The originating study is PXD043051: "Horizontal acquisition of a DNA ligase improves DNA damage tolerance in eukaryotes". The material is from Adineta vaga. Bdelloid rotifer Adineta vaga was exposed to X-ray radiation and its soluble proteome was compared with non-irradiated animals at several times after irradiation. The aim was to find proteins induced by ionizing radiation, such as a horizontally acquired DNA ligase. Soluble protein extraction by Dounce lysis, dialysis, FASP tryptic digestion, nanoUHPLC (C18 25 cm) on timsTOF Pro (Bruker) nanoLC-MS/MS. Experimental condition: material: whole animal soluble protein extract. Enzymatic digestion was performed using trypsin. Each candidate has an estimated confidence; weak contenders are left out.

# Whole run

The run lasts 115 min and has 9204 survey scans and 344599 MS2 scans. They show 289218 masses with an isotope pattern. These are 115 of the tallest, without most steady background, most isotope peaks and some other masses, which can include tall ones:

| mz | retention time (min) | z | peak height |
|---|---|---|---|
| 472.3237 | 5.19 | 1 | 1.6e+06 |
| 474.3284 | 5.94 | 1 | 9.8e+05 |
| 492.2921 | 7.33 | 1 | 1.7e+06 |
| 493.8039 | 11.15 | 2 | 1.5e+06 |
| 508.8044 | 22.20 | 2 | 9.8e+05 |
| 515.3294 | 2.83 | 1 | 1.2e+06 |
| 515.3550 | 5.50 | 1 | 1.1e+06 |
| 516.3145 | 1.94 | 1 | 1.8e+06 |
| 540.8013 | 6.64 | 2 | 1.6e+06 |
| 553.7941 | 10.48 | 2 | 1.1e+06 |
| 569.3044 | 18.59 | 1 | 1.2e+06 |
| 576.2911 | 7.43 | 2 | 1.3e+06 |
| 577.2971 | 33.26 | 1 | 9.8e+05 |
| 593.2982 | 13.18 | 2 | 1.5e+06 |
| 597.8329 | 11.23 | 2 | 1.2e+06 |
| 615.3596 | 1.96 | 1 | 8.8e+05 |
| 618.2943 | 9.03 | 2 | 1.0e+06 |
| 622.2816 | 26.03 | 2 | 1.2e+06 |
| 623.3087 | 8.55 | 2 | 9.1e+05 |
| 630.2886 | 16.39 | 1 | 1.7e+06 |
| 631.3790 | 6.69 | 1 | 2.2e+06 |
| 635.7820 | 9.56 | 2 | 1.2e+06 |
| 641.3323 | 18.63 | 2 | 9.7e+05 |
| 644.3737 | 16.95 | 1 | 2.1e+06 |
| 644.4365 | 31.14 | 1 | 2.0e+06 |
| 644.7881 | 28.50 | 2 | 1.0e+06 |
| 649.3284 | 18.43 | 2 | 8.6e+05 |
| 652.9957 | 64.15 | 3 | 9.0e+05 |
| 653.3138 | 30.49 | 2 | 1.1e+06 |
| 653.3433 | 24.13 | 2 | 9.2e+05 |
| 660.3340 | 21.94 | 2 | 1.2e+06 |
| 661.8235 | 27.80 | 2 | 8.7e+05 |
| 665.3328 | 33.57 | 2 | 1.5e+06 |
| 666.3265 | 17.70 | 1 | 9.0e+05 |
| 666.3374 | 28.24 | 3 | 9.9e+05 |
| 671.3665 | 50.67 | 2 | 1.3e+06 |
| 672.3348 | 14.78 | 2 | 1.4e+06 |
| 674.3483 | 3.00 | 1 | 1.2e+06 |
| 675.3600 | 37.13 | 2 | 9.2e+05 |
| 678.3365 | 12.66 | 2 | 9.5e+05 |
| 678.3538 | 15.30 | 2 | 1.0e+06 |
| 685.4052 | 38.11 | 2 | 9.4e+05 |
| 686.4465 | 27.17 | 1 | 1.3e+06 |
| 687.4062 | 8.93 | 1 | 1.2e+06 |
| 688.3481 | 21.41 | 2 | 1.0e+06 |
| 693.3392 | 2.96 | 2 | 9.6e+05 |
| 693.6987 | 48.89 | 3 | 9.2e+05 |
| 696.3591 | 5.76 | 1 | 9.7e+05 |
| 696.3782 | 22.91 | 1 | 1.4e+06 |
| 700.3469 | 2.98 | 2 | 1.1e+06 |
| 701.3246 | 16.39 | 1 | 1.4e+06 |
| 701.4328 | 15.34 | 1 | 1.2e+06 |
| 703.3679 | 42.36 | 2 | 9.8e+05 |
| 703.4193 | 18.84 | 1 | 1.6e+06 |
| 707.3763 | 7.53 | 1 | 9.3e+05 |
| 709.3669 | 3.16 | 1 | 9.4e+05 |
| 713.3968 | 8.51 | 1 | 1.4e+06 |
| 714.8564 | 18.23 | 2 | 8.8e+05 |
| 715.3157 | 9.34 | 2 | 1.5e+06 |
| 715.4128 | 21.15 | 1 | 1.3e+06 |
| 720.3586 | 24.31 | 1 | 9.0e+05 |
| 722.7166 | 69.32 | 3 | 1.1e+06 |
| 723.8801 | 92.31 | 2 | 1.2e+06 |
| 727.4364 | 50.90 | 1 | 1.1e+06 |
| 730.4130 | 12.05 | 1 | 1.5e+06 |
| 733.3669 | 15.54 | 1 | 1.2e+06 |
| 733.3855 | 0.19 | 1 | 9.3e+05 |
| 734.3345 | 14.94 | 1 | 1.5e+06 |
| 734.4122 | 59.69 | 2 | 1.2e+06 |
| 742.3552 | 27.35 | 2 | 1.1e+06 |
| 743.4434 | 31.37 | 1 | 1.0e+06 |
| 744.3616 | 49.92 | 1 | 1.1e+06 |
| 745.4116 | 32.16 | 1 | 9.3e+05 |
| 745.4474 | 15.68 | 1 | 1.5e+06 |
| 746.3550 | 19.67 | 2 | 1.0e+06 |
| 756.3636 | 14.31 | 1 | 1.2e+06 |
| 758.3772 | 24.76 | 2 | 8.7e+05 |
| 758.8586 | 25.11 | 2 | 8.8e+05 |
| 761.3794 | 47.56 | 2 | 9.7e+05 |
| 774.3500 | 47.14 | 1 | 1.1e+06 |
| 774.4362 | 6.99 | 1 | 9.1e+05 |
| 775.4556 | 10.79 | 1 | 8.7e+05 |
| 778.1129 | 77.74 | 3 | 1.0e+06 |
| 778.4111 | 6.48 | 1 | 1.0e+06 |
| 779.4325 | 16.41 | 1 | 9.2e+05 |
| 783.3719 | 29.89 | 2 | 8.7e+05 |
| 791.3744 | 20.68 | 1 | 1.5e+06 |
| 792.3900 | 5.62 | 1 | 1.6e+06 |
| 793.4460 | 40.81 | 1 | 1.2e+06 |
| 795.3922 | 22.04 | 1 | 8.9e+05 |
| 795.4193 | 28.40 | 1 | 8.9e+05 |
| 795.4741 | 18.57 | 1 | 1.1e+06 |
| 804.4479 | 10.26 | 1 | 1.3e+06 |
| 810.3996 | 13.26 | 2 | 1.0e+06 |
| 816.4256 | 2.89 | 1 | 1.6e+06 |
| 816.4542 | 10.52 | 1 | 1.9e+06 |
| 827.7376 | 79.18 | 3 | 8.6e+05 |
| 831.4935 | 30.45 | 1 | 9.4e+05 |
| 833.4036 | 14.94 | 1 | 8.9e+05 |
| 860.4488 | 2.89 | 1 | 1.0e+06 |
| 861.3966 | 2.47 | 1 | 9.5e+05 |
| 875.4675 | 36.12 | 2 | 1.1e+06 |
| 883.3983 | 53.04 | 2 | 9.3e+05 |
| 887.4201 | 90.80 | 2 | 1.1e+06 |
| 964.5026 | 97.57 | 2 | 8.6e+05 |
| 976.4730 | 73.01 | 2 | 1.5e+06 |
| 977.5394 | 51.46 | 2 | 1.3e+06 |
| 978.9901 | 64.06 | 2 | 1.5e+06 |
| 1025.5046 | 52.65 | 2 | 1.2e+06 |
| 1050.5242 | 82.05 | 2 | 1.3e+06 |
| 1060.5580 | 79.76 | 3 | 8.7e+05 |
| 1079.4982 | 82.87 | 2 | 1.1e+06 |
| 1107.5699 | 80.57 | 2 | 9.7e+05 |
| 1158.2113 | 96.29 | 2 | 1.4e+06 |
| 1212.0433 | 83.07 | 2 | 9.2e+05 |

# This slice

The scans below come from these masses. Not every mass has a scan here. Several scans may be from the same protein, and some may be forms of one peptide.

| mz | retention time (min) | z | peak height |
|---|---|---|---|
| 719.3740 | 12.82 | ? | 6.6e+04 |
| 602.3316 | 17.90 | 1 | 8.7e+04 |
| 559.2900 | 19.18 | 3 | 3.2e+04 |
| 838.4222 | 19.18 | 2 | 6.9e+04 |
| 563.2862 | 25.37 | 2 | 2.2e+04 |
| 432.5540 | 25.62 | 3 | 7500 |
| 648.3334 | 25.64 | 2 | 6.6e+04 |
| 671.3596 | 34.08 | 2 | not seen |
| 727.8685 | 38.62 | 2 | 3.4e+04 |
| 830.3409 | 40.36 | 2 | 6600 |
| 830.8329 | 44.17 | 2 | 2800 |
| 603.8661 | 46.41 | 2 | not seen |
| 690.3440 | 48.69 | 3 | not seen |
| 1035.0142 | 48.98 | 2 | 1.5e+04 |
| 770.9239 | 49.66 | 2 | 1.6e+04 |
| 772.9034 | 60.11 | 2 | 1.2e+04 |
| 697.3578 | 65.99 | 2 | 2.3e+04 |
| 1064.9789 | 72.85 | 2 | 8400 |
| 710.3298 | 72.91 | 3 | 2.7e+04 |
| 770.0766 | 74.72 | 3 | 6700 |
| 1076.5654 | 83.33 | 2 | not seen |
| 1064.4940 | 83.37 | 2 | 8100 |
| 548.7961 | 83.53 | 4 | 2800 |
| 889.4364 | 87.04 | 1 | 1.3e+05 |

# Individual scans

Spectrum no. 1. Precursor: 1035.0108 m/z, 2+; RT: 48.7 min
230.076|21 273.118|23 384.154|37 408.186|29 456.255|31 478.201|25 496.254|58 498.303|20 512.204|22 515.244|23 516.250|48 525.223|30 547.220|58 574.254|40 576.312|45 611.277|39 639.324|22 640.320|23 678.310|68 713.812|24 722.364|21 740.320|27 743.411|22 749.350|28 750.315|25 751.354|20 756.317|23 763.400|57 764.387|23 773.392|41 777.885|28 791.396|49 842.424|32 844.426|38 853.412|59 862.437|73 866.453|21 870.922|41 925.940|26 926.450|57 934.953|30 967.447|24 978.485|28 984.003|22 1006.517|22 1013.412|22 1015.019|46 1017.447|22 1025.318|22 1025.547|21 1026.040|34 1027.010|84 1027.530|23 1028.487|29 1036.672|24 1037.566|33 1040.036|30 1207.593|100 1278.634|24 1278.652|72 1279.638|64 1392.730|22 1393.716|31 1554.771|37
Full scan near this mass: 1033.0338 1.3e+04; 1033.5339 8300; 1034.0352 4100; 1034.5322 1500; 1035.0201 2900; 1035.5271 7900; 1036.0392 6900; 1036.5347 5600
What each peak is: 496.254 [y4], 611.277 [y5 +D], 740.320 [y6 +E], 853.412 [y7 +I], 1207.593 [y10 +PEK], 1278.634 [y11 +A], 1554.771 [y13 +YI], 777.885 [y13 2+], 842.424 [y14 2+ +E], 870.922 [y15 2+ +G], 934.953 [y16 2+ +Q], 978.485 [y17 2+ +S], 515.244 [b5], 678.310 [b6 +Y], 791.396 [b7 +I], 862.437 [b8 +A], 408.186 [y3-NH3], 925.940 [y16-H2O 2+], 926.450 [y16-NH3 2+], 773.392 [b7-H2O], 844.426 [b8-H2O], 763.400 [a7], 273.118 [internal-SQG]
Likeliest peptide: LSQGEYIAPEKIEDAYSR
Confidence in the match: very high
From: a variant or close relative of long-chain-fatty-acid--CoA ligase (XAT740_LOCUS10743, A0A814D919, Adineta ricciae)

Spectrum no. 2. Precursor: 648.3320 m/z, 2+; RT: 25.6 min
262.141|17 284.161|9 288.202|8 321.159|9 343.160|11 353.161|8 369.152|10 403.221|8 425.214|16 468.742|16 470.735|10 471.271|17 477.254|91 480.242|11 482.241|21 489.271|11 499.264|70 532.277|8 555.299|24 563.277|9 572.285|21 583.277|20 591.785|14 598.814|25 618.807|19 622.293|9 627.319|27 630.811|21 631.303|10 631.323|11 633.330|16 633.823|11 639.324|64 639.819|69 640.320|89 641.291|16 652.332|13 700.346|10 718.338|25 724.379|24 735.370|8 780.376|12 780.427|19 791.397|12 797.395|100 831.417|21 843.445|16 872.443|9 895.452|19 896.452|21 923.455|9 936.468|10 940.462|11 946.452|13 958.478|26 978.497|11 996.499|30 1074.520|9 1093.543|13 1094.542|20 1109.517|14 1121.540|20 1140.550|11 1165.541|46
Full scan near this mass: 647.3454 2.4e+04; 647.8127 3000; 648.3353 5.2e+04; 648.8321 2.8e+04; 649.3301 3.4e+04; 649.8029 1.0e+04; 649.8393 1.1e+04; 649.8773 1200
What each peak is: 425.214 [y3 +SYR], 572.285 [y4 +F], 700.346 [y5 +Q], 797.395 [y6 +P], 477.254 [y7 2+ +R], 563.277 [y9 2+ +GD], 591.785 [y10 2+ +G], 343.160 [b4], 499.264 [b5 +R], 724.379 [b7 +PQ], 958.478 [b9 +FS], 1121.540 [b10 +Y], 321.159 [y2-NH3], 780.376 [y6-NH3], 936.468 [y7-NH3], 468.742 [y7-NH3 2+], 1165.541 [y10-NH3], 583.277 [y10-NH3 2+], 482.241 [b5-NH3], 940.462 [b9-H2O], 470.735 [b9-H2O 2+], 471.271 [a5], 1093.543 [a10], 639.324 [precursor-H2O 2+], 639.819 [precursor-NH3 2+], 640.320 [precursor-NH3 2+ M+1]
Likeliest peptide: IGGDRPQFSYR
Confidence in the match: very high
From: long-chain-fatty-acid--CoA ligase (XAT740_LOCUS10743, A0A814D919, Adineta ricciae)

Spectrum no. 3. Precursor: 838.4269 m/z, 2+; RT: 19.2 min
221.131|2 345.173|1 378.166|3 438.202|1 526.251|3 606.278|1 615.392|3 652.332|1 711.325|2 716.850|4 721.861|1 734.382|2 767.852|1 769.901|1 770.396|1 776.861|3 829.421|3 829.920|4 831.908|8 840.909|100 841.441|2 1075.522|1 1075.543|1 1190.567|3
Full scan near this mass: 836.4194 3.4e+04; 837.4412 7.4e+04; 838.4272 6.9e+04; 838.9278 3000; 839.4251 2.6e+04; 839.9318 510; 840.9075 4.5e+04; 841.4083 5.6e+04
What each peak is: 526.251 [y4], 734.382 [y13 2+], 769.901 [y14 2+ +A], 711.325 [b7], 721.861 [b13 2+], 345.173 [y3-H2O], 829.421 [precursor-H2O 2+], 829.920 [precursor-NH3 2+]
Likeliest peptide: HATGAC(+57.02)LKPTIYESK
Confidence in the match: high
From: Selenoprotein O (JYZ213_LOCUS41514, A0A815QM13, Adineta steineri)

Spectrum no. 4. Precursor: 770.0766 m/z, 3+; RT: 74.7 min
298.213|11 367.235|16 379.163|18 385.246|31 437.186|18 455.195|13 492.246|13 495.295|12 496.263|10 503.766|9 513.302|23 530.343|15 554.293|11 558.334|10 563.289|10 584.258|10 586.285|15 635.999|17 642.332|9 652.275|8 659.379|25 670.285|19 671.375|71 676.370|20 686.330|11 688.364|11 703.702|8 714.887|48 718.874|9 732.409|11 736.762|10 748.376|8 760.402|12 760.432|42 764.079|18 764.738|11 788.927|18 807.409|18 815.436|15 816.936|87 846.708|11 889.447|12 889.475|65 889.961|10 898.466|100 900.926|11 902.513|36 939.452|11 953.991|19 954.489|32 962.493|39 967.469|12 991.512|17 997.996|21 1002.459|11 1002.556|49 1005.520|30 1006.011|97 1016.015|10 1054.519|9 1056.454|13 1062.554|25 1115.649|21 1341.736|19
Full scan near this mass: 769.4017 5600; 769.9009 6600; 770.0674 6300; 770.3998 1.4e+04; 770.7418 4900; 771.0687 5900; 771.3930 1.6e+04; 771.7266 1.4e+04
What each peak is: 760.432 [y6], 889.475 [y7 +E], 1002.556 [y8 +L], 1115.649 [y9 +L], 558.334 [y9 2+], 1341.736 [y11 +PE], 671.375 [y11 2+], 714.887 [y12 2+ +S], 816.936 [y14 2+ +GF], 954.489 [y16 2+ +QF], 997.996 [y17 2+ +S], 676.370 [b6], 967.469 [b9 +GFS], 764.079 [precursor-H2O 3+]
Likeliest peptide: SLLSQFGFSPELLENE(+14.02)SIKR
Confidence in the match: very low
Also possible: SLLSQFGFSPELIENE(+14.02)SIKR (very low); SLLSQFGFSPELLENESIK(+14.02)R (very low)
From: Selenoprotein O (JYZ213_LOCUS41514, A0A815QM13, Adineta steineri), if the peptide is right

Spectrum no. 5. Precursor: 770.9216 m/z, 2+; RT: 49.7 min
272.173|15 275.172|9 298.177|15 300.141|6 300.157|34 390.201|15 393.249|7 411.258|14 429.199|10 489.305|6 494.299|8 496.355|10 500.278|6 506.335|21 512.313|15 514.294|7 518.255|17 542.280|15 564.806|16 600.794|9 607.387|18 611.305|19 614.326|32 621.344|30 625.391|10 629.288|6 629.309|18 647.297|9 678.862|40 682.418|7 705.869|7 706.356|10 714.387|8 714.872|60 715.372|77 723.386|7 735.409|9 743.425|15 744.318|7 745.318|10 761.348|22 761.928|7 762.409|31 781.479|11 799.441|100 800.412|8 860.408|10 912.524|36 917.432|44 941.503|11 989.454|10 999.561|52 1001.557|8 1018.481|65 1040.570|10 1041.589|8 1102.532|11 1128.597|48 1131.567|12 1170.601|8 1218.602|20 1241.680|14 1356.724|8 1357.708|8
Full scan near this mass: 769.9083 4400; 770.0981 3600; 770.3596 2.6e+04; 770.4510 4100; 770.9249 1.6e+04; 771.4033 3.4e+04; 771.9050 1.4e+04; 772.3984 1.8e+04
What each peak is: 272.173 [y2 +PR], 500.278 [y4 +EV], 614.326 [y5 +N], 799.441 [y7 +GK], 912.524 [y8 +L], 999.561 [y9 +S], 1128.597 [y10 +E], 564.806 [y10 2+], 1241.680 [y11 +L], 621.344 [y11 2+], 1356.724 [y12 +D], 678.862 [y12 2+], 735.409 [y13 2+ +I], 300.157 [b3 +AID], 542.280 [b5 +LE], 629.309 [b6 +S], 1170.601 [b11], 611.305 [b6-H2O], 761.928 [precursor-H2O 2+], 762.409 [precursor-NH3 2+]
Likeliest peptide: AIDLESLGKNEVPR
Confidence in the match: very high
From: long-chain-fatty-acid--CoA ligase (XAT740_LOCUS10743, A0A814D919, Adineta ricciae)

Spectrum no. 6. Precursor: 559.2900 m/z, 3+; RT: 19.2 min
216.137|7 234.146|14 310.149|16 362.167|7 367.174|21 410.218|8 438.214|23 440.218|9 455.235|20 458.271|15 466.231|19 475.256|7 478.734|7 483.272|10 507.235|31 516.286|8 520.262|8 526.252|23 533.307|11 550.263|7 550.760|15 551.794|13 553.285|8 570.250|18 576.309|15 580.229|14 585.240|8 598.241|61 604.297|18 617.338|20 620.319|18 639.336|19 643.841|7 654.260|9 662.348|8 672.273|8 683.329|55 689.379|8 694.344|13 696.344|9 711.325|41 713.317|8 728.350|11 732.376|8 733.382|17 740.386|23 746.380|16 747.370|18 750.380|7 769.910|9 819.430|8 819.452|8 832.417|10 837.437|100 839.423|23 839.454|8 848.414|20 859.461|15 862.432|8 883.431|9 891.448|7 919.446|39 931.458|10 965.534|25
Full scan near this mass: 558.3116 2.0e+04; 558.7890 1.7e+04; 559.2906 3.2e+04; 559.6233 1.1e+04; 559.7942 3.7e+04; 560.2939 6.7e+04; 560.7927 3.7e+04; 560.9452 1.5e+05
What each peak is: 234.146 [y2 +SK], 526.252 [y4 +YE], 639.336 [y5 +I], 740.386 [y6 +T], 837.437 [y7 +P], 965.534 [y8 +K], 483.272 [y8 2+], 310.149 [b3 +HAT], 367.174 [b4 +G], 438.214 [b5 +A], 598.241 [b6 +C(+57.02)], 711.325 [b7 +L], 839.423 [b8 +K], 216.137 [y2-H2O], 819.430 [y7-H2O], 410.218 [y7-H2O 2+], 580.229 [b6-H2O], 919.446 [b9-NH3], 570.250 [a6], 683.329 [a7], 553.285 [precursor-H2O 3+], 475.256 [internal-PTIY], 604.297 [internal-PTIYE]
Likeliest peptide: HATGAC(+57.02)LKPTIYESK
Confidence in the match: very high
From: Selenoprotein O (JYZ213_LOCUS41514, A0A815QM13, Adineta steineri)

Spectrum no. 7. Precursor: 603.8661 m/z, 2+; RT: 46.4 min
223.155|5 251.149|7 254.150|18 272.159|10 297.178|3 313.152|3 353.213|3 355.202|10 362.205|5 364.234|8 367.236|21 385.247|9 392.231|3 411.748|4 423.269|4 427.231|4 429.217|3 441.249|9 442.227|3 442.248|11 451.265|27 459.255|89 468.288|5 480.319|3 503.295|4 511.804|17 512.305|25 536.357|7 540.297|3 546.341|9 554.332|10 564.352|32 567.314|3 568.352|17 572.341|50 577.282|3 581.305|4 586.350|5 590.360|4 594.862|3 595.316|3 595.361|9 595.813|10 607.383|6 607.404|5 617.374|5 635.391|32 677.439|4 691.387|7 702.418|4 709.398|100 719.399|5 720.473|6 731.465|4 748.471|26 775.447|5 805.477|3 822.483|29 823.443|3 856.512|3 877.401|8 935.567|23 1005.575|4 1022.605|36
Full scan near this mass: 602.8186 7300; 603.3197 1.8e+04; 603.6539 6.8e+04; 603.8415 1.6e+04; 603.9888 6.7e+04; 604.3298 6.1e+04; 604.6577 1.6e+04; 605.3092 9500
What each peak is: 362.205 [y3 +NTK], 459.255 [y4 +P], 572.341 [y5 +L], 709.398 [y6 +H], 355.202 [y6 2+], 822.483 [y7 +I], 411.748 [y7 2+], 935.567 [y8 +L], 468.288 [y8 2+], 1022.605 [y9 +S], 511.804 [y9 2+], 568.352 [y10 2+ +L], 272.159 [b3 +ALS], 385.247 [b4 +L], 635.391 [b6 +IH], 748.471 [b7 +L], 423.269 [b8 2+ +P], 441.249 [y4-H2O], 442.227 [y4-NH3], 554.332 [y5-H2O], 691.387 [y6-H2O], 1005.575 [y9-NH3], 503.295 [y9-NH3 2+], 254.150 [b3-H2O], 367.236 [b4-H2O], 480.319 [b5-H2O], 617.374 [b6-H2O], 720.473 [a7], 594.862 [precursor-H2O 2+], 595.361 [precursor-NH3 2+], 223.155 [internal-IH-CO], 251.149 [internal-IH], 313.152 [internal-PNT], 364.234 [internal-LIH], 451.265 [internal-SLIH]
Likeliest peptide: ALSLIHLPNTK
Confidence in the match: very high
From: Selenoprotein O (JYZ213_LOCUS41514, A0A815QM13, Adineta steineri)

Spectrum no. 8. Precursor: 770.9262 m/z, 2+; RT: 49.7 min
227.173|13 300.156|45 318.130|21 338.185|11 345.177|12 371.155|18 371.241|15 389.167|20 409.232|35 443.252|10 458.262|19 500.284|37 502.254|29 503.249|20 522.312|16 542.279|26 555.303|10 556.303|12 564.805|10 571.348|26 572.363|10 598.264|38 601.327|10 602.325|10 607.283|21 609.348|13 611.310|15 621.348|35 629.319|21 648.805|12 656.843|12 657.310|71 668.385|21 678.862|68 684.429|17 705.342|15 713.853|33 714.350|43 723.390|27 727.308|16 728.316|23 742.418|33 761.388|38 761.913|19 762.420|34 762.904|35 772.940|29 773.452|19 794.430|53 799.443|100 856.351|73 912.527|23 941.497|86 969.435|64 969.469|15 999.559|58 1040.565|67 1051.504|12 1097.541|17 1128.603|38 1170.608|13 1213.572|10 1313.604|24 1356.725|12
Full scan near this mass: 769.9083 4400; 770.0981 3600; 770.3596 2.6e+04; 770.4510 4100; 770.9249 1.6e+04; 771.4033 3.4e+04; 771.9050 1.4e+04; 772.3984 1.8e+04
The same precursor as scan 5 and at about the same time. Recurring here: that scan's y7, y8, y9, y10, y10 2+, y11 2+, y12 and y12 2+.
What each peak is: 371.241 [y3 +VPR], 500.284 [y4 +E], 742.418 [y6 +KN], 799.443 [y7 +G], 912.527 [y8 +L], 999.559 [y9 +S], 1128.603 [y10 +E], 564.805 [y10 2+], 621.348 [y11 2+ +L], 1356.725 [y12 +D], 678.862 [y12 2+], 300.156 [b3 +AID], 542.279 [b5 +LE], 629.319 [b6 +S], 1170.608 [b11], 611.310 [b6-H2O], 761.913 [precursor-H2O 2+], 443.252 [internal-LESL]
Likeliest peptide: AIDLESLGKNEVPR
Confidence in the match: very high
From: long-chain-fatty-acid--CoA ligase (XAT740_LOCUS10743, A0A814D919, Adineta ricciae)

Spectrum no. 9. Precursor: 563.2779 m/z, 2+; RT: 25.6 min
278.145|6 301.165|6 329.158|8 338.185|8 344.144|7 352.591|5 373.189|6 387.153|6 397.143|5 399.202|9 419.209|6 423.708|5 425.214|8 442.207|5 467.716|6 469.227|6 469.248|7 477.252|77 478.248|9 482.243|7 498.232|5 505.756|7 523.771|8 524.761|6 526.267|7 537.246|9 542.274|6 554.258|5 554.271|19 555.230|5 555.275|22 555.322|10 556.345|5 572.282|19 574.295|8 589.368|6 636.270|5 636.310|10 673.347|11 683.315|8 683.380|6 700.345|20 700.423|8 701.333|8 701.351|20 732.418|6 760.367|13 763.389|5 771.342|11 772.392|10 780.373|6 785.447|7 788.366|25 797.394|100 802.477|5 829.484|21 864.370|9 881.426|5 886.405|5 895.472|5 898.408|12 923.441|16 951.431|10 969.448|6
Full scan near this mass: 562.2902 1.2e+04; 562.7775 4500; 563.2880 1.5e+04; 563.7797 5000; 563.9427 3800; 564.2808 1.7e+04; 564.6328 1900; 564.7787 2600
Against scan 2, the neutral mass is about 170.11 Da lighter. Shared peaks include scan 2's y3, y4, y5, y6 and y7 2+. Moved by the same mass: that scan's b5 to 329.158 (b3 here), b7 to 554.271 (b5 here), b9 to 788.366 (b7 here), b10 to 951.431 (b8 here).
What each peak is: 338.185 [y2 +YR], 425.214 [y3 +S], 572.282 [y4 +F], 700.345 [y5 +Q], 797.394 [y6 +P], 399.202 [y6 2+], 477.252 [y7 2+ +R], 329.158 [b3 +GDR], 554.271 [b5 +PQ], 701.333 [b6 +F], 788.366 [b7 +S], 951.431 [b8 +Y], 780.373 [y6-NH3], 537.246 [b5-NH3], 683.315 [b6-H2O], 771.342 [b7-NH3], 301.165 [a3], 673.347 [a6], 923.441 [a8], 373.189 [internal-PQF]
Likeliest peptide: GDRPQFSYR
Confidence in the match: very high
From: long-chain-fatty-acid--CoA ligase (XAT740_LOCUS10743, A0A814D919, Adineta ricciae)

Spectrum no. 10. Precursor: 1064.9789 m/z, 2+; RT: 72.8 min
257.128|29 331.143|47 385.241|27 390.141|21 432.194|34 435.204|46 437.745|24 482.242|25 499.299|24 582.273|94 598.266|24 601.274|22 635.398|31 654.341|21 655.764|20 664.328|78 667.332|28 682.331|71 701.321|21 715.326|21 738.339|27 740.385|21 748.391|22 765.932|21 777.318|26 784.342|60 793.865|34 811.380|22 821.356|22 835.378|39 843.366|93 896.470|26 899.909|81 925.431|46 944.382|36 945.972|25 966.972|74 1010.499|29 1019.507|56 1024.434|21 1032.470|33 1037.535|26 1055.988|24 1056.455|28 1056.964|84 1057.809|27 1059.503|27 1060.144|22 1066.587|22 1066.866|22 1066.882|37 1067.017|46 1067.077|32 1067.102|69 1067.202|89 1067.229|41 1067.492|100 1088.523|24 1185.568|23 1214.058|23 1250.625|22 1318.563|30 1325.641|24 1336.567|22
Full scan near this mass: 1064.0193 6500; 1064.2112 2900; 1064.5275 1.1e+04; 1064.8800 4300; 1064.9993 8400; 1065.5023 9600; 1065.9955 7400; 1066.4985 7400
What each peak is: 435.204 [y4], 582.273 [y5 +F], 784.342 [y7 +AM], 944.382 [y8 +C(+57.02)], 1318.563 [y11 +NFL], 843.366 [y14 2+ +THE], 899.909 [y15 2+ +L], 331.143 [b3 +GC(+71.04)V], 682.331 [b6 +LTH], 811.380 [b7 +E], 925.431 [b8 +N], 1185.568 [b10 +FL], 664.328 [b6-H2O], 654.341 [a6], 1055.988 [precursor-H2O 2+], 1056.455 [precursor-NH3 2+]
Likeliest peptide: GC(+71.04)VLTHENFLC(+57.02)AMFGC(+57.02)AK
Confidence in the match: moderate
From: long-chain-fatty-acid--CoA ligase (XAT740_LOCUS10743, A0A814D919, Adineta ricciae), if the peptide is right

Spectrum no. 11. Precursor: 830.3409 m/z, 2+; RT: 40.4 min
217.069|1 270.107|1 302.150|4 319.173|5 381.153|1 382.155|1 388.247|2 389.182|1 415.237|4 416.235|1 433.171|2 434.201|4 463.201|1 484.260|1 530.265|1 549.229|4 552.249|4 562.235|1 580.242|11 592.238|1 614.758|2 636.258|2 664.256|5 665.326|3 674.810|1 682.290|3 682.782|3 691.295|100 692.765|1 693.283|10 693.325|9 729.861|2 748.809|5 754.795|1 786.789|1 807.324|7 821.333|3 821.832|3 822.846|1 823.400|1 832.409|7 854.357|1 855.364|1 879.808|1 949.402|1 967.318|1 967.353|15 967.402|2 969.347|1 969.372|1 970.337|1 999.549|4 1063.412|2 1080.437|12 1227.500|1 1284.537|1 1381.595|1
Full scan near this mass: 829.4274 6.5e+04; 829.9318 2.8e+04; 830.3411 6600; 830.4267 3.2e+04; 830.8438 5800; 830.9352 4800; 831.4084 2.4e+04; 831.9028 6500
What each peak is: 319.173 [y3 +SGR], 434.201 [y4 +D], 549.229 [y5 +D], 636.258 [y6 +S], 693.283 [y7 +G], 807.324 [y8 +N], 967.353 [y9 +C(+57.02)], 1080.437 [y10 +I], 1227.500 [y11 +F], 1284.537 [y12 +G], 1381.595 [y13 +P], 691.295 [y13 2+], 748.809 [y14 2+ +D], 433.171 [b4], 580.242 [b5 +F], 693.325 [b6 +I], 967.402 [b8 +C(+57.02)N], 302.150 [y3-NH3], 1063.412 [y10-NH3], 682.290 [y13-H2O 2+], 682.782 [y13-NH3 2+], 562.235 [b5-H2O], 949.402 [b8-H2O], 552.249 [a5], 665.326 [a6], 821.333 [precursor-H2O 2+], 821.832 [precursor-NH3 2+], 270.107 [internal-DPG], 415.237 [internal-PGFI]
Likeliest peptide: YDPGFIC(+57.02)NGSDDSGR
Confidence in the match: very high
From: a variant or close relative of Selenoprotein O (JYZ213_LOCUS41514, A0A815QM13, Adineta steineri)

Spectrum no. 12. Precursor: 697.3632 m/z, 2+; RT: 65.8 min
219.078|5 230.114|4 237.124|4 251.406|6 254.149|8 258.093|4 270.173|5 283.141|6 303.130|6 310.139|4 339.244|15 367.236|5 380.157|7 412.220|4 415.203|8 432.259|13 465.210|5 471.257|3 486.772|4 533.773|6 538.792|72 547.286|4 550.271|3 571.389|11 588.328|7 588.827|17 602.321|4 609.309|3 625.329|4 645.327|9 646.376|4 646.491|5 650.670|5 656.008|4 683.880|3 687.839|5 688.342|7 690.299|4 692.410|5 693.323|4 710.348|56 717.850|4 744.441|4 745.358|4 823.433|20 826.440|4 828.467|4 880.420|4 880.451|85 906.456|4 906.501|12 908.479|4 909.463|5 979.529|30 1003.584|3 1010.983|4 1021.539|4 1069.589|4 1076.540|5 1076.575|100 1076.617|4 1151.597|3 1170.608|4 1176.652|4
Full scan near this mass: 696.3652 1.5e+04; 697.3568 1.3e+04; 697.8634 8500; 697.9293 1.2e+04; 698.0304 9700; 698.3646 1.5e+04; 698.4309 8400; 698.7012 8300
What each peak is: 432.259 [y4], 547.286 [y5 +D], 710.348 [y6 +Y], 823.433 [y7 +I], 412.220 [y7 2+], 880.451 [y8 +G], 979.529 [y9 +V], 1076.575 [y10 +P], 538.792 [y10 2+], 588.328 [y11 2+ +V], 219.078 [b2 +SM], 415.203 [b4 +VP], 693.323 [y6-NH3], 645.327 [y12-NH3 2+], 254.149 [internal-PVG], 367.236 [internal-PVGI]
Likeliest peptide: SMVPVGIYDSLGR
Confidence in the match: very high
From: long-chain-fatty-acid--CoA ligase (XAT740_LOCUS10743, A0A814D919, Adineta ricciae)

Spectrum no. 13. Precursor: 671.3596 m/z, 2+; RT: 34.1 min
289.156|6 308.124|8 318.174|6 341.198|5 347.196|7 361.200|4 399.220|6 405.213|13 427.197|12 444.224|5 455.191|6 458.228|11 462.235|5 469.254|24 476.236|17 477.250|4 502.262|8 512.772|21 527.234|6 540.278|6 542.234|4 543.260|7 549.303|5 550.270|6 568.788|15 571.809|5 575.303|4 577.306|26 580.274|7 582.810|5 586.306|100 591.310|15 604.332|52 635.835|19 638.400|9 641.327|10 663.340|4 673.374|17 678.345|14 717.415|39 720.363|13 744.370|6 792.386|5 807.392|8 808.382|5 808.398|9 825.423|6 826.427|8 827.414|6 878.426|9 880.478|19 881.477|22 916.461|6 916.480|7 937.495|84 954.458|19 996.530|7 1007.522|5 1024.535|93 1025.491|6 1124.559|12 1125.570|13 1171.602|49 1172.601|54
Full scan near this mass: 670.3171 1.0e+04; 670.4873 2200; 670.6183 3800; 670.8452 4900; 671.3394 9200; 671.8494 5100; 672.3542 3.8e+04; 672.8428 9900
What each peak is: no ion series assigned
Likeliest peptide: no peptide assigned

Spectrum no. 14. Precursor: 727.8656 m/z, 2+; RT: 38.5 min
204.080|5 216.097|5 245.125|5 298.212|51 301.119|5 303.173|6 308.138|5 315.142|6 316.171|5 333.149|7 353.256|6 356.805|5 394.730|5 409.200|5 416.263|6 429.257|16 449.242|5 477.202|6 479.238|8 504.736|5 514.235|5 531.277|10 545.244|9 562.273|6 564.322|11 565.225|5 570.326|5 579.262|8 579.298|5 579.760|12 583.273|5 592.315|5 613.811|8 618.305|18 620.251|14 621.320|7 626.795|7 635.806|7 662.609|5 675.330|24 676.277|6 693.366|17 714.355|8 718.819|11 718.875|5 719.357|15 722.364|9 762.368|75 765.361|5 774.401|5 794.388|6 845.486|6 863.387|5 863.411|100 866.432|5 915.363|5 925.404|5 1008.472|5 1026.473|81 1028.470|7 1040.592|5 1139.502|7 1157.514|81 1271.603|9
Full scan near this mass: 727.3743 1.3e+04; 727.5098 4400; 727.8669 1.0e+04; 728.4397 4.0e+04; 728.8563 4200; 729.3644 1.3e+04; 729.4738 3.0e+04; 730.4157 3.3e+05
What each peak is: 531.277 [y5], 618.305 [y6 +S], 675.330 [y7 +G], 762.368 [y8 +S], 863.411 [y9 +T], 1026.473 [y10 +Y], 1157.514 [y11 +M], 579.262 [y11 2+], 635.806 [y12 2+ +I], 298.212 [b3 +ALI], 429.257 [b4 +M], 592.315 [b5 +Y], 693.366 [b6 +T], 1008.472 [y10-H2O], 504.736 [y10-H2O 2+], 1139.502 [y11-H2O], 626.795 [y12-H2O 2+], 564.322 [a5], 719.357 [precursor-NH3 2+]
Likeliest peptide: ALIMYTSGSTGEPK
Confidence in the match: low
Also possible: AIIMYTSGSTGEPK (low)
Leucine and isoleucine cannot be told apart here.
From: long-chain-fatty-acid--CoA ligase (XAT740_LOCUS10743, A0A814D919, Adineta ricciae)

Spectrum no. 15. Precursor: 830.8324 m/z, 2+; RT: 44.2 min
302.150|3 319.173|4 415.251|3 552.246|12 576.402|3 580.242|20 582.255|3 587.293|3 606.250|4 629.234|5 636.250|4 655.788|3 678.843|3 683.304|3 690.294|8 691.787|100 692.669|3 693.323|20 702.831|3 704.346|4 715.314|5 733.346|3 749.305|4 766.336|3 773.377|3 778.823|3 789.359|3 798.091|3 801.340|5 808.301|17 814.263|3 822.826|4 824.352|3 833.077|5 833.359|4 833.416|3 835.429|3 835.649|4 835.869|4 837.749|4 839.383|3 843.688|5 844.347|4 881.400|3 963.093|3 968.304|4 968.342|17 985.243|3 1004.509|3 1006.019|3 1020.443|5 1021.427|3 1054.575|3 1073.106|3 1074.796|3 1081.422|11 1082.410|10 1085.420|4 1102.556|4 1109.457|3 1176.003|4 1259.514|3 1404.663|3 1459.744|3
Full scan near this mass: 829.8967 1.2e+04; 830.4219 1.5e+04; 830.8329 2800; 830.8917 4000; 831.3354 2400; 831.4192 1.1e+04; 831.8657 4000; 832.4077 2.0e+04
Relative to scan 11, this peptide measures about 0.98 Da heavier. Shared peaks include that scan's b5, b6, y3 and y6. Shifted by that mass, divided by the ion's charge: scan 11's y8 to 808.301, y9 to 968.342, y10 to 1081.422, y13 2+ to 691.787, y14 2+ to 749.305.
What each peak is: 319.173 [y3 +SGR], 636.250 [y6 +SDD], 808.301 [y8 +N(+0.98)G], 968.342 [y9 +C(+57.02)], 1081.422 [y10 +I], 691.787 [y13 2+ +PGF], 749.305 [y14 2+ +D], 580.242 [b5], 693.323 [b6 +I], 302.150 [y3-NH3], 552.246 [a5], 690.294 [internal-PGFIC(+57.02)N(+0.98)]
Likeliest peptide: YDPGFIC(+57.02)N(+0.98)GSDDSGR
Confidence in the match: high
From: a variant or close relative of Selenoprotein O (JYZ213_LOCUS41514, A0A815QM13, Adineta steineri)

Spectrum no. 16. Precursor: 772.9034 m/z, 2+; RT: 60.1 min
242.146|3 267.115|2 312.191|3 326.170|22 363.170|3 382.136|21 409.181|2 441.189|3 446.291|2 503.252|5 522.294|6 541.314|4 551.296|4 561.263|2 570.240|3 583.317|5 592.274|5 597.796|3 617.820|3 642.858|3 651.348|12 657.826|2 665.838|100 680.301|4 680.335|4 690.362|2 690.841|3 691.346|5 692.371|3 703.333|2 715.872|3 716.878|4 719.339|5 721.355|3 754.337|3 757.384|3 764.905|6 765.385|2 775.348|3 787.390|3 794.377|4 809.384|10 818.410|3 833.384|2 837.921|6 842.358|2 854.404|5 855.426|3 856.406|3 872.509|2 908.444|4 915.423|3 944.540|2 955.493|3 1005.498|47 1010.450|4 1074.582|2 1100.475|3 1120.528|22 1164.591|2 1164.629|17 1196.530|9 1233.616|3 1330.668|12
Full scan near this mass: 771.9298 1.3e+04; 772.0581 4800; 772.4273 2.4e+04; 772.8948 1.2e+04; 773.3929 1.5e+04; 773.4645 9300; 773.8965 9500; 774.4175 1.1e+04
What each peak is: 551.296 [y4], 680.335 [y5 +E], 809.384 [y6 +E], 908.444 [y7 +V], 1005.498 [y8 +P], 503.252 [y8 2+], 1120.528 [y9 +D], 1233.616 [y10 +I], 1330.668 [y11 +P], 665.838 [y11 2+], 312.191 [b3 +TLP], 522.294 [b5-H2O], 326.170 [internal-PID]
Likeliest peptide: TLPIDPVEENYVR
Confidence in the match: very high
From: Selenoprotein O (JYZ213_LOCUS41514, A0A815QM13, Adineta steineri)
Likely also present: DEHPLVYMDVLSK (2+), giving 382.136 [b3], 592.274 [b5], 691.346 [b6], 854.404 [b7], 855.426 [y7], 1100.475 [b9], 1164.629 [y10]

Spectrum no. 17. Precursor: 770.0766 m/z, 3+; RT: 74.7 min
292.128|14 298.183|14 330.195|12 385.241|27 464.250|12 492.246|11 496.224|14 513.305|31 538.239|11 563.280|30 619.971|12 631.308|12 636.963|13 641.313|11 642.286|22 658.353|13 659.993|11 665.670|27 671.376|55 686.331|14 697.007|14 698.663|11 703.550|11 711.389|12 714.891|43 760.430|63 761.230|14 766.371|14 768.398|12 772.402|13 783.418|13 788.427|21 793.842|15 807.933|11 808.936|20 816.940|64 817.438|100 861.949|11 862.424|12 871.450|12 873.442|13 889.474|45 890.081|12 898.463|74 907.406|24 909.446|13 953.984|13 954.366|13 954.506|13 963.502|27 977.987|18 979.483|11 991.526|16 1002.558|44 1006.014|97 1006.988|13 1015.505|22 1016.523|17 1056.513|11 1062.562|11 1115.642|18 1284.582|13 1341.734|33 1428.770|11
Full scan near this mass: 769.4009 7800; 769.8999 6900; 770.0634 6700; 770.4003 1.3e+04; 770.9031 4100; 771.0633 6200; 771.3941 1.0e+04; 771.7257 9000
What each peak is: 760.430 [y6], 889.474 [y7 +E], 1002.558 [y8 +L], 1115.642 [y9 +L], 1341.734 [y11 +PE], 671.376 [y11 2+], 1428.770 [y12 +S], 714.891 [y12 2+], 788.427 [y13 2+ +F], 816.940 [y14 2+ +G], 954.506 [y16 2+ +QF], 871.450 [y7-H2O], 807.933 [y14-H2O 2+], 658.353 [b6-H2O], 292.128 [internal-GFS], 817.438 [y14 2+ M+1]
Likeliest peptide: SLLSQFGFSPELLENE(+14.02)SIKR
Confidence in the match: very low
Also possible: SLLSQFGFSPELIENE(+14.02)SIKR (very low); SLLSQFGFSPELLENESIK(+14.02)R (very low)
From: Selenoprotein O (JYZ213_LOCUS41514, A0A815QM13, Adineta steineri), if the peptide is right

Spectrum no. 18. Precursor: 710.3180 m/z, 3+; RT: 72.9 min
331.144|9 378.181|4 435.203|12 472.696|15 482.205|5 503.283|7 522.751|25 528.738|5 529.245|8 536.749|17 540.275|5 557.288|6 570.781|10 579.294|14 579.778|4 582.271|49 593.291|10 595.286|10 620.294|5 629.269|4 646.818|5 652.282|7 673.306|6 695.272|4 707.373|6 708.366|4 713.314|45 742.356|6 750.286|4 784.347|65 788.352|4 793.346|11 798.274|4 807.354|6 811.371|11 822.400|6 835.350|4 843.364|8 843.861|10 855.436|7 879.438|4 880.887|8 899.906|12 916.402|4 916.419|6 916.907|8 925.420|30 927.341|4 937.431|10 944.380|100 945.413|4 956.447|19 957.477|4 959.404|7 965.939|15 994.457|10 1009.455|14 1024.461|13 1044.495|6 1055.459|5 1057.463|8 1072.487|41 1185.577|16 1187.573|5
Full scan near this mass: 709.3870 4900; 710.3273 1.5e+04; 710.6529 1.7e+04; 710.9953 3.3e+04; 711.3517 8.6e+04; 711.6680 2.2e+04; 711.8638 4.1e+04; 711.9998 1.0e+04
What each peak is: 378.181 [y3 +C(+57.02)AK], 435.203 [y4 +G], 582.271 [y5 +F], 713.314 [y6 +M], 784.347 [y7 +A], 944.380 [y8 +C(+57.02)], 472.696 [y8 2+], 1057.463 [y9 +L], 843.364 [y14 2+], 899.906 [y15 2+ +L], 331.144 [b3 +GC(+71.04)V], 811.371 [b7], 925.420 [b8 +N], 1072.487 [b9 +F], 536.749 [b9 2+], 1185.577 [b10 +L], 593.291 [b10 2+], 673.306 [b11 2+ +C(+57.02)], 1055.459 [b9-NH3], 1044.495 [a9], 843.861 [y14 2+ M+1]
Likeliest peptide: GC(+71.04)VLTHENFLC(+57.02)AMFGC(+57.02)AK
Confidence in the match: moderate
From: long-chain-fatty-acid--CoA ligase (XAT740_LOCUS10743, A0A814D919, Adineta ricciae), if the peptide is right

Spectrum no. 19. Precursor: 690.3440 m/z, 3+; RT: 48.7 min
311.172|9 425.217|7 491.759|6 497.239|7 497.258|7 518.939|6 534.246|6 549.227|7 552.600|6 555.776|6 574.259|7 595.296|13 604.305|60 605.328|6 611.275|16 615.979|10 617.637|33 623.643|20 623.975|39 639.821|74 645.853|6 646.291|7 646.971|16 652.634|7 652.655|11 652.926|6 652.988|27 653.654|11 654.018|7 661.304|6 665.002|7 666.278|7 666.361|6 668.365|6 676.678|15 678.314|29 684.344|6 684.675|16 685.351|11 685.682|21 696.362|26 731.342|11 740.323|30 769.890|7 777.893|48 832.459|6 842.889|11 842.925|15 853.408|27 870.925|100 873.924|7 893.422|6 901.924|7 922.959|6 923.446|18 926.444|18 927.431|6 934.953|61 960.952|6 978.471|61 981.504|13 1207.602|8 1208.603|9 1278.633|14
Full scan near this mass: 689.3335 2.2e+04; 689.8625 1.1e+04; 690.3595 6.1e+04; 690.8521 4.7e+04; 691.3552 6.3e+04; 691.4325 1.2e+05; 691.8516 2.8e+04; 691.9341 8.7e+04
The same neutral mass as scan 1, at another charge and at about the same time. Shared peaks include scan 1's y6, y7, y10, y11, y13 2+, y15 2+, y16 2+ and y17 2+.
What each peak is: 425.217 [y3 +YSR], 611.275 [y5 +DA], 740.323 [y6 +E], 853.408 [y7 +I], 981.504 [y8 +K], 555.776 [y9 2+ +E], 1207.602 [y10 +P], 604.305 [y10 2+], 1278.633 [y11 +A], 639.821 [y11 2+], 696.362 [y12 2+ +I], 777.893 [y13 2+ +Y], 870.925 [y15 2+ +GE], 934.953 [y16 2+ +Q], 623.643 [y16 3+], 978.471 [y17 2+ +S], 652.655 [y17 3+], 678.314 [b6], 595.296 [y10-H2O 2+], 926.444 [y16-NH3 2+], 311.172 [b3-H2O], 497.239 [b5-H2O], 684.344 [precursor-H2O 3+], 684.675 [precursor-NH3 3+], 623.975 [y16 3+ M+1], 1208.603 [y10 M+1]
Likeliest peptide: LSQGEYIAPEKIEDAYSR
Confidence in the match: very high
From: a variant or close relative of long-chain-fatty-acid--CoA ligase (XAT740_LOCUS10743, A0A814D919, Adineta ricciae)

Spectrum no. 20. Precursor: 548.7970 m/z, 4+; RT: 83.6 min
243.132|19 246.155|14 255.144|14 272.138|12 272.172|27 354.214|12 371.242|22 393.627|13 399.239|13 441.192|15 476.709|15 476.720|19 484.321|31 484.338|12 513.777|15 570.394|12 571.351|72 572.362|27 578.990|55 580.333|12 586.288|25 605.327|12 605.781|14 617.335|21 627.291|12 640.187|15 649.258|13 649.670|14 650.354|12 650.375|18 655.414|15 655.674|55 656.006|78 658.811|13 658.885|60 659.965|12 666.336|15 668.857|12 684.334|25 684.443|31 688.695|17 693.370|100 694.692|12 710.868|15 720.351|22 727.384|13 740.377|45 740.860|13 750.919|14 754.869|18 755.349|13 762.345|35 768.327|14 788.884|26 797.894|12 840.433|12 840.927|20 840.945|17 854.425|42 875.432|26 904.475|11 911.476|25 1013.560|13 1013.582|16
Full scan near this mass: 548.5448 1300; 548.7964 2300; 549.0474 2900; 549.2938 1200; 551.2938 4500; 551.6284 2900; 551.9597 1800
What each peak is: 272.172 [y2 +PR], 371.242 [y3 +V], 484.321 [y4 +I], 571.351 [y5 +S], 684.443 [y6 +L], 1013.582 [y9 +PTM], 658.885 [y11 2+ +FR], 578.990 [y14 3+ +FRD], 617.335 [y15 3+ +D], 655.674 [y16 3+ +D], 693.370 [y17 3+ +L], 875.432 [b7], 854.425 [b14 2+], 255.144 [y2-NH3], 354.214 [y3-NH3], 399.239 [y7-H2O 2+], 650.375 [y11-NH3 2+], 586.288 [b5-H2O], 272.138 [internal-RD], 656.006 [y16 3+ M+1]
Likeliest peptide: LLDDFRDFRPTMLSIVPR selected as M+1
Confidence in the match: very high
From: long-chain-fatty-acid--CoA ligase (XAT740_LOCUS10743, A0A814D919, Adineta ricciae)

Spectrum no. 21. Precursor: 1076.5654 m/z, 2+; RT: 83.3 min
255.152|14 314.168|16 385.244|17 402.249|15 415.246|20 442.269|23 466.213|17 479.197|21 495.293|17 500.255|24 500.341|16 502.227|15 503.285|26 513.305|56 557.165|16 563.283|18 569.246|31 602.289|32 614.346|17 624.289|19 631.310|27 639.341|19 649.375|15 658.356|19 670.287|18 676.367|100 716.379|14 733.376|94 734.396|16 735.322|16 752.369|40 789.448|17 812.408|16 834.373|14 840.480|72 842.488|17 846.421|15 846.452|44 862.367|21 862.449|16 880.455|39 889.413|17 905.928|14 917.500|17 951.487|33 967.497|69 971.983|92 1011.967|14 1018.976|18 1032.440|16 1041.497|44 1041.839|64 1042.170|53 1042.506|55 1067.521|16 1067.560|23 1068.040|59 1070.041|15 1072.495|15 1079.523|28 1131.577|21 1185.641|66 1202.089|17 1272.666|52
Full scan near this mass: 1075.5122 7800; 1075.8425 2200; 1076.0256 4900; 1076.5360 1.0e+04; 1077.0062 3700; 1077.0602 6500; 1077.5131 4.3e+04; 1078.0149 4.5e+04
What each peak is: 846.452 [y7], 1185.641 [y10 +PEL], 1272.666 [y11 +S], 812.408 [y14 2+ +FGF], 676.367 [b6], 733.376 [b7 +G], 880.455 [b8 +F], 967.497 [b9 +S], 658.356 [b6-H2O], 862.449 [b8-H2O], 1067.560 [precursor-H2O 2+], 1068.040 [precursor-NH3 2+]
Likeliest peptide: SLLSQFGFSPELLENE(+14.02)SIK
Confidence in the match: very low
Also possible: SLLSQFGFSPELIENE(+14.02)SIK (very low); SLLSQFGFSPELLE(+14.02)NESIK (very low)
From: Selenoprotein O (JYZ213_LOCUS41514, A0A815QM13, Adineta steineri), if the peptide is right

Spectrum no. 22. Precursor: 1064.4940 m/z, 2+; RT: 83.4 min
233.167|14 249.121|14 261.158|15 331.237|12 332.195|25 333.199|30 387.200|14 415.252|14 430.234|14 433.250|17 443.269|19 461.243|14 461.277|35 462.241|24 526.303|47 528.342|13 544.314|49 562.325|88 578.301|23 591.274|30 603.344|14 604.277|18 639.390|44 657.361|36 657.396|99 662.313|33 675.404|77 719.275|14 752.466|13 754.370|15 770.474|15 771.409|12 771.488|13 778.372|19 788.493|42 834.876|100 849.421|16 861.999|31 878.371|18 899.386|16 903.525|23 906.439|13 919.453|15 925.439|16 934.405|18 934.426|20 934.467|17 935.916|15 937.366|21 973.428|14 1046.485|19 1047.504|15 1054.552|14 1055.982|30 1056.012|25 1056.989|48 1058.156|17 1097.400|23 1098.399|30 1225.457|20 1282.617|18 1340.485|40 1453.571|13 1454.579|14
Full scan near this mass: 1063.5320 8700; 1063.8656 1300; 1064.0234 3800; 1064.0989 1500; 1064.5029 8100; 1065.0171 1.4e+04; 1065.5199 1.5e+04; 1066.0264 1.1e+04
What each peak is: 333.199 [y2 +WK], 462.241 [y3 +E], 591.274 [y4 +E], 662.313 [y5 +A], 937.366 [y7 +C(+57.02)D], 1097.400 [y8 +C(+57.02)], 1225.457 [y9 +Q], 1340.485 [y10 +D], 1453.571 [y11 +L], 934.405 [y15 2+], 261.158 [b2 +LF], 461.277 [b4 +IS], 562.325 [b5 +T], 675.404 [b6 +I], 788.493 [b7 +L], 903.525 [b8 +D], 443.269 [b4-H2O], 544.314 [b5-H2O], 657.396 [b6-H2O], 770.474 [b7-H2O], 233.167 [a2], 1055.982 [precursor-NH3 2+], 415.252 [internal-ISTI], 1098.399 [y8 M+1], 1454.579 [y11 M+1]
Likeliest peptide: LFISTILDQC(+57.02)C(+57.02)DAEEWK
Confidence in the match: very high
From: Selenoprotein O (JYZ213_LOCUS41514, A0A815QM13, Adineta steineri)

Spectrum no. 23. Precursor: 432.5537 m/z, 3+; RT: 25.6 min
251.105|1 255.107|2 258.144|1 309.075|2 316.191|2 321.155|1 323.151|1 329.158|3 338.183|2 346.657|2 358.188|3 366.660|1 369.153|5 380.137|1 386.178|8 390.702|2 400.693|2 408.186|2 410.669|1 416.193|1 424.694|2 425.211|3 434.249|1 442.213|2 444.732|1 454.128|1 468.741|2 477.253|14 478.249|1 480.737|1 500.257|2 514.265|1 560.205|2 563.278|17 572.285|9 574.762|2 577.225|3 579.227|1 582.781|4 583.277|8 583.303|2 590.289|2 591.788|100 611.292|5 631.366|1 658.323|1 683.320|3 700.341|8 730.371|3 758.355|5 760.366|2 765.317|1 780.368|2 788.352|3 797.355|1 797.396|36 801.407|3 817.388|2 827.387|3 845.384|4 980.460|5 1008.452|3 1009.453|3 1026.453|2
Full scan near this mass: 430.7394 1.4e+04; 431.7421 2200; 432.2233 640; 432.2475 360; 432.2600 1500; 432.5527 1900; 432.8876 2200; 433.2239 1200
The same neutral mass as scan 2, in a different charge state and at about the same time. Recurring here: that scan's y3, y4, y5, y6, y7 2+, y9 2+ and y10 2+.
What each peak is: 338.183 [y2 +YR], 425.211 [y3 +S], 572.285 [y4 +F], 700.341 [y5 +Q], 797.396 [y6 +P], 477.253 [y7 2+ +R], 563.278 [y9 2+ +GD], 591.788 [y10 2+ +G], 321.155 [y2-NH3], 408.186 [y3-NH3], 683.320 [y5-NH3], 780.368 [y6-NH3], 468.741 [y7-NH3 2+], 582.781 [y10-H2O 2+], 583.277 [y10-NH3 2+], 251.105 [internal-SY], 329.158 [internal-GDR], 386.178 [internal-GGDR]
Likeliest peptide: IGGDRPQFSYR
Confidence in the match: very high
From: long-chain-fatty-acid--CoA ligase (XAT740_LOCUS10743, A0A814D919, Adineta ricciae)

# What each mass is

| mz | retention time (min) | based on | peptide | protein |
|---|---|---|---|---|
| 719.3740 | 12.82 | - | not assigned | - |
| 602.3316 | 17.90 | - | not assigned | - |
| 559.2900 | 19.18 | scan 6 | HATGAC(+57.02)LKPTIYESK | Selenoprotein O (A0A815QM13) |
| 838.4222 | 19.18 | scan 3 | HATGAC(+57.02)LKPTIYESK | Selenoprotein O (A0A815QM13) |
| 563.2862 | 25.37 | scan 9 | GDRPQFSYR | long-chain-fatty-acid--CoA ligase (A0A814D919) |
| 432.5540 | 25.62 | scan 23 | IGGDRPQFSYR | long-chain-fatty-acid--CoA ligase (A0A814D919) |
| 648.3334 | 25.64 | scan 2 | IGGDRPQFSYR | long-chain-fatty-acid--CoA ligase (A0A814D919) |
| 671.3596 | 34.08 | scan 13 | not assigned | - |
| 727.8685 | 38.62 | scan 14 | ALIMYTSGSTGEPK (I or L uncertain) | long-chain-fatty-acid--CoA ligase (A0A814D919) |
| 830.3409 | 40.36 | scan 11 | YDPGFIC(+57.02)NGSDDSGR | a variant or close relative of Selenoprotein O (A0A815QM13) |
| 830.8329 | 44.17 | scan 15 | YDPGFIC(+57.02)N(+0.98)GSDDSGR | a variant or close relative of Selenoprotein O (A0A815QM13) |
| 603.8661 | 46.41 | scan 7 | ALSLIHLPNTK | Selenoprotein O (A0A815QM13) |
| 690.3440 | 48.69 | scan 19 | LSQGEYIAPEKIEDAYSR | a variant or close relative of long-chain-fatty-acid--CoA ligase (A0A814D919) |
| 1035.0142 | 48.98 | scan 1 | LSQGEYIAPEKIEDAYSR | a variant or close relative of long-chain-fatty-acid--CoA ligase (A0A814D919) |
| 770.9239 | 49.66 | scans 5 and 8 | AIDLESLGKNEVPR | long-chain-fatty-acid--CoA ligase (A0A814D919) |
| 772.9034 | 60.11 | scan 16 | TLPIDPVEENYVR | Selenoprotein O (A0A815QM13) |
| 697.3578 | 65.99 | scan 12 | SMVPVGIYDSLGR | long-chain-fatty-acid--CoA ligase (A0A814D919) |
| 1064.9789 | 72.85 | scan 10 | GC(+71.04)VLTHENFLC(+57.02)AMFGC(+57.02)AK (uncertain) | long-chain-fatty-acid--CoA ligase (A0A814D919), if the peptide is right |
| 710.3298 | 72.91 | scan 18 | GC(+71.04)VLTHENFLC(+57.02)AMFGC(+57.02)AK (uncertain) | long-chain-fatty-acid--CoA ligase (A0A814D919), if the peptide is right |
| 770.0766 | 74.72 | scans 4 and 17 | SLLSQFGFSPELLENE(+14.02)SIKR (only a guess) | Selenoprotein O (A0A815QM13), if the peptide is right |
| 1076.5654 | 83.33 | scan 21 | SLLSQFGFSPELLENE(+14.02)SIK (only a guess) | Selenoprotein O (A0A815QM13), if the peptide is right |
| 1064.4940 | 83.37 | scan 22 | LFISTILDQC(+57.02)C(+57.02)DAEEWK | Selenoprotein O (A0A815QM13) |
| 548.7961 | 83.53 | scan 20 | LLDDFRDFRPTMLSIVPR selected as M+1 | long-chain-fatty-acid--CoA ligase (A0A814D919) |
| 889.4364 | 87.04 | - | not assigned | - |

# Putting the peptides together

- Scans 1, 2, 5, 8, 9, 12, 14, 19, 20 and 23: 7 peptides of long-chain-fatty-acid--CoA ligase (XAT740_LOCUS10743, A0A814D919, Adineta ricciae) or of its close relatives. Scans 10 and 18 may belong here too.
- Scans 3, 6, 7, 11, 15, 16 and 22: 5 peptides of Selenoprotein O (JYZ213_LOCUS41514, A0A815QM13, Adineta steineri) or of its close relatives. Scans 4, 17 and 21 may belong here too.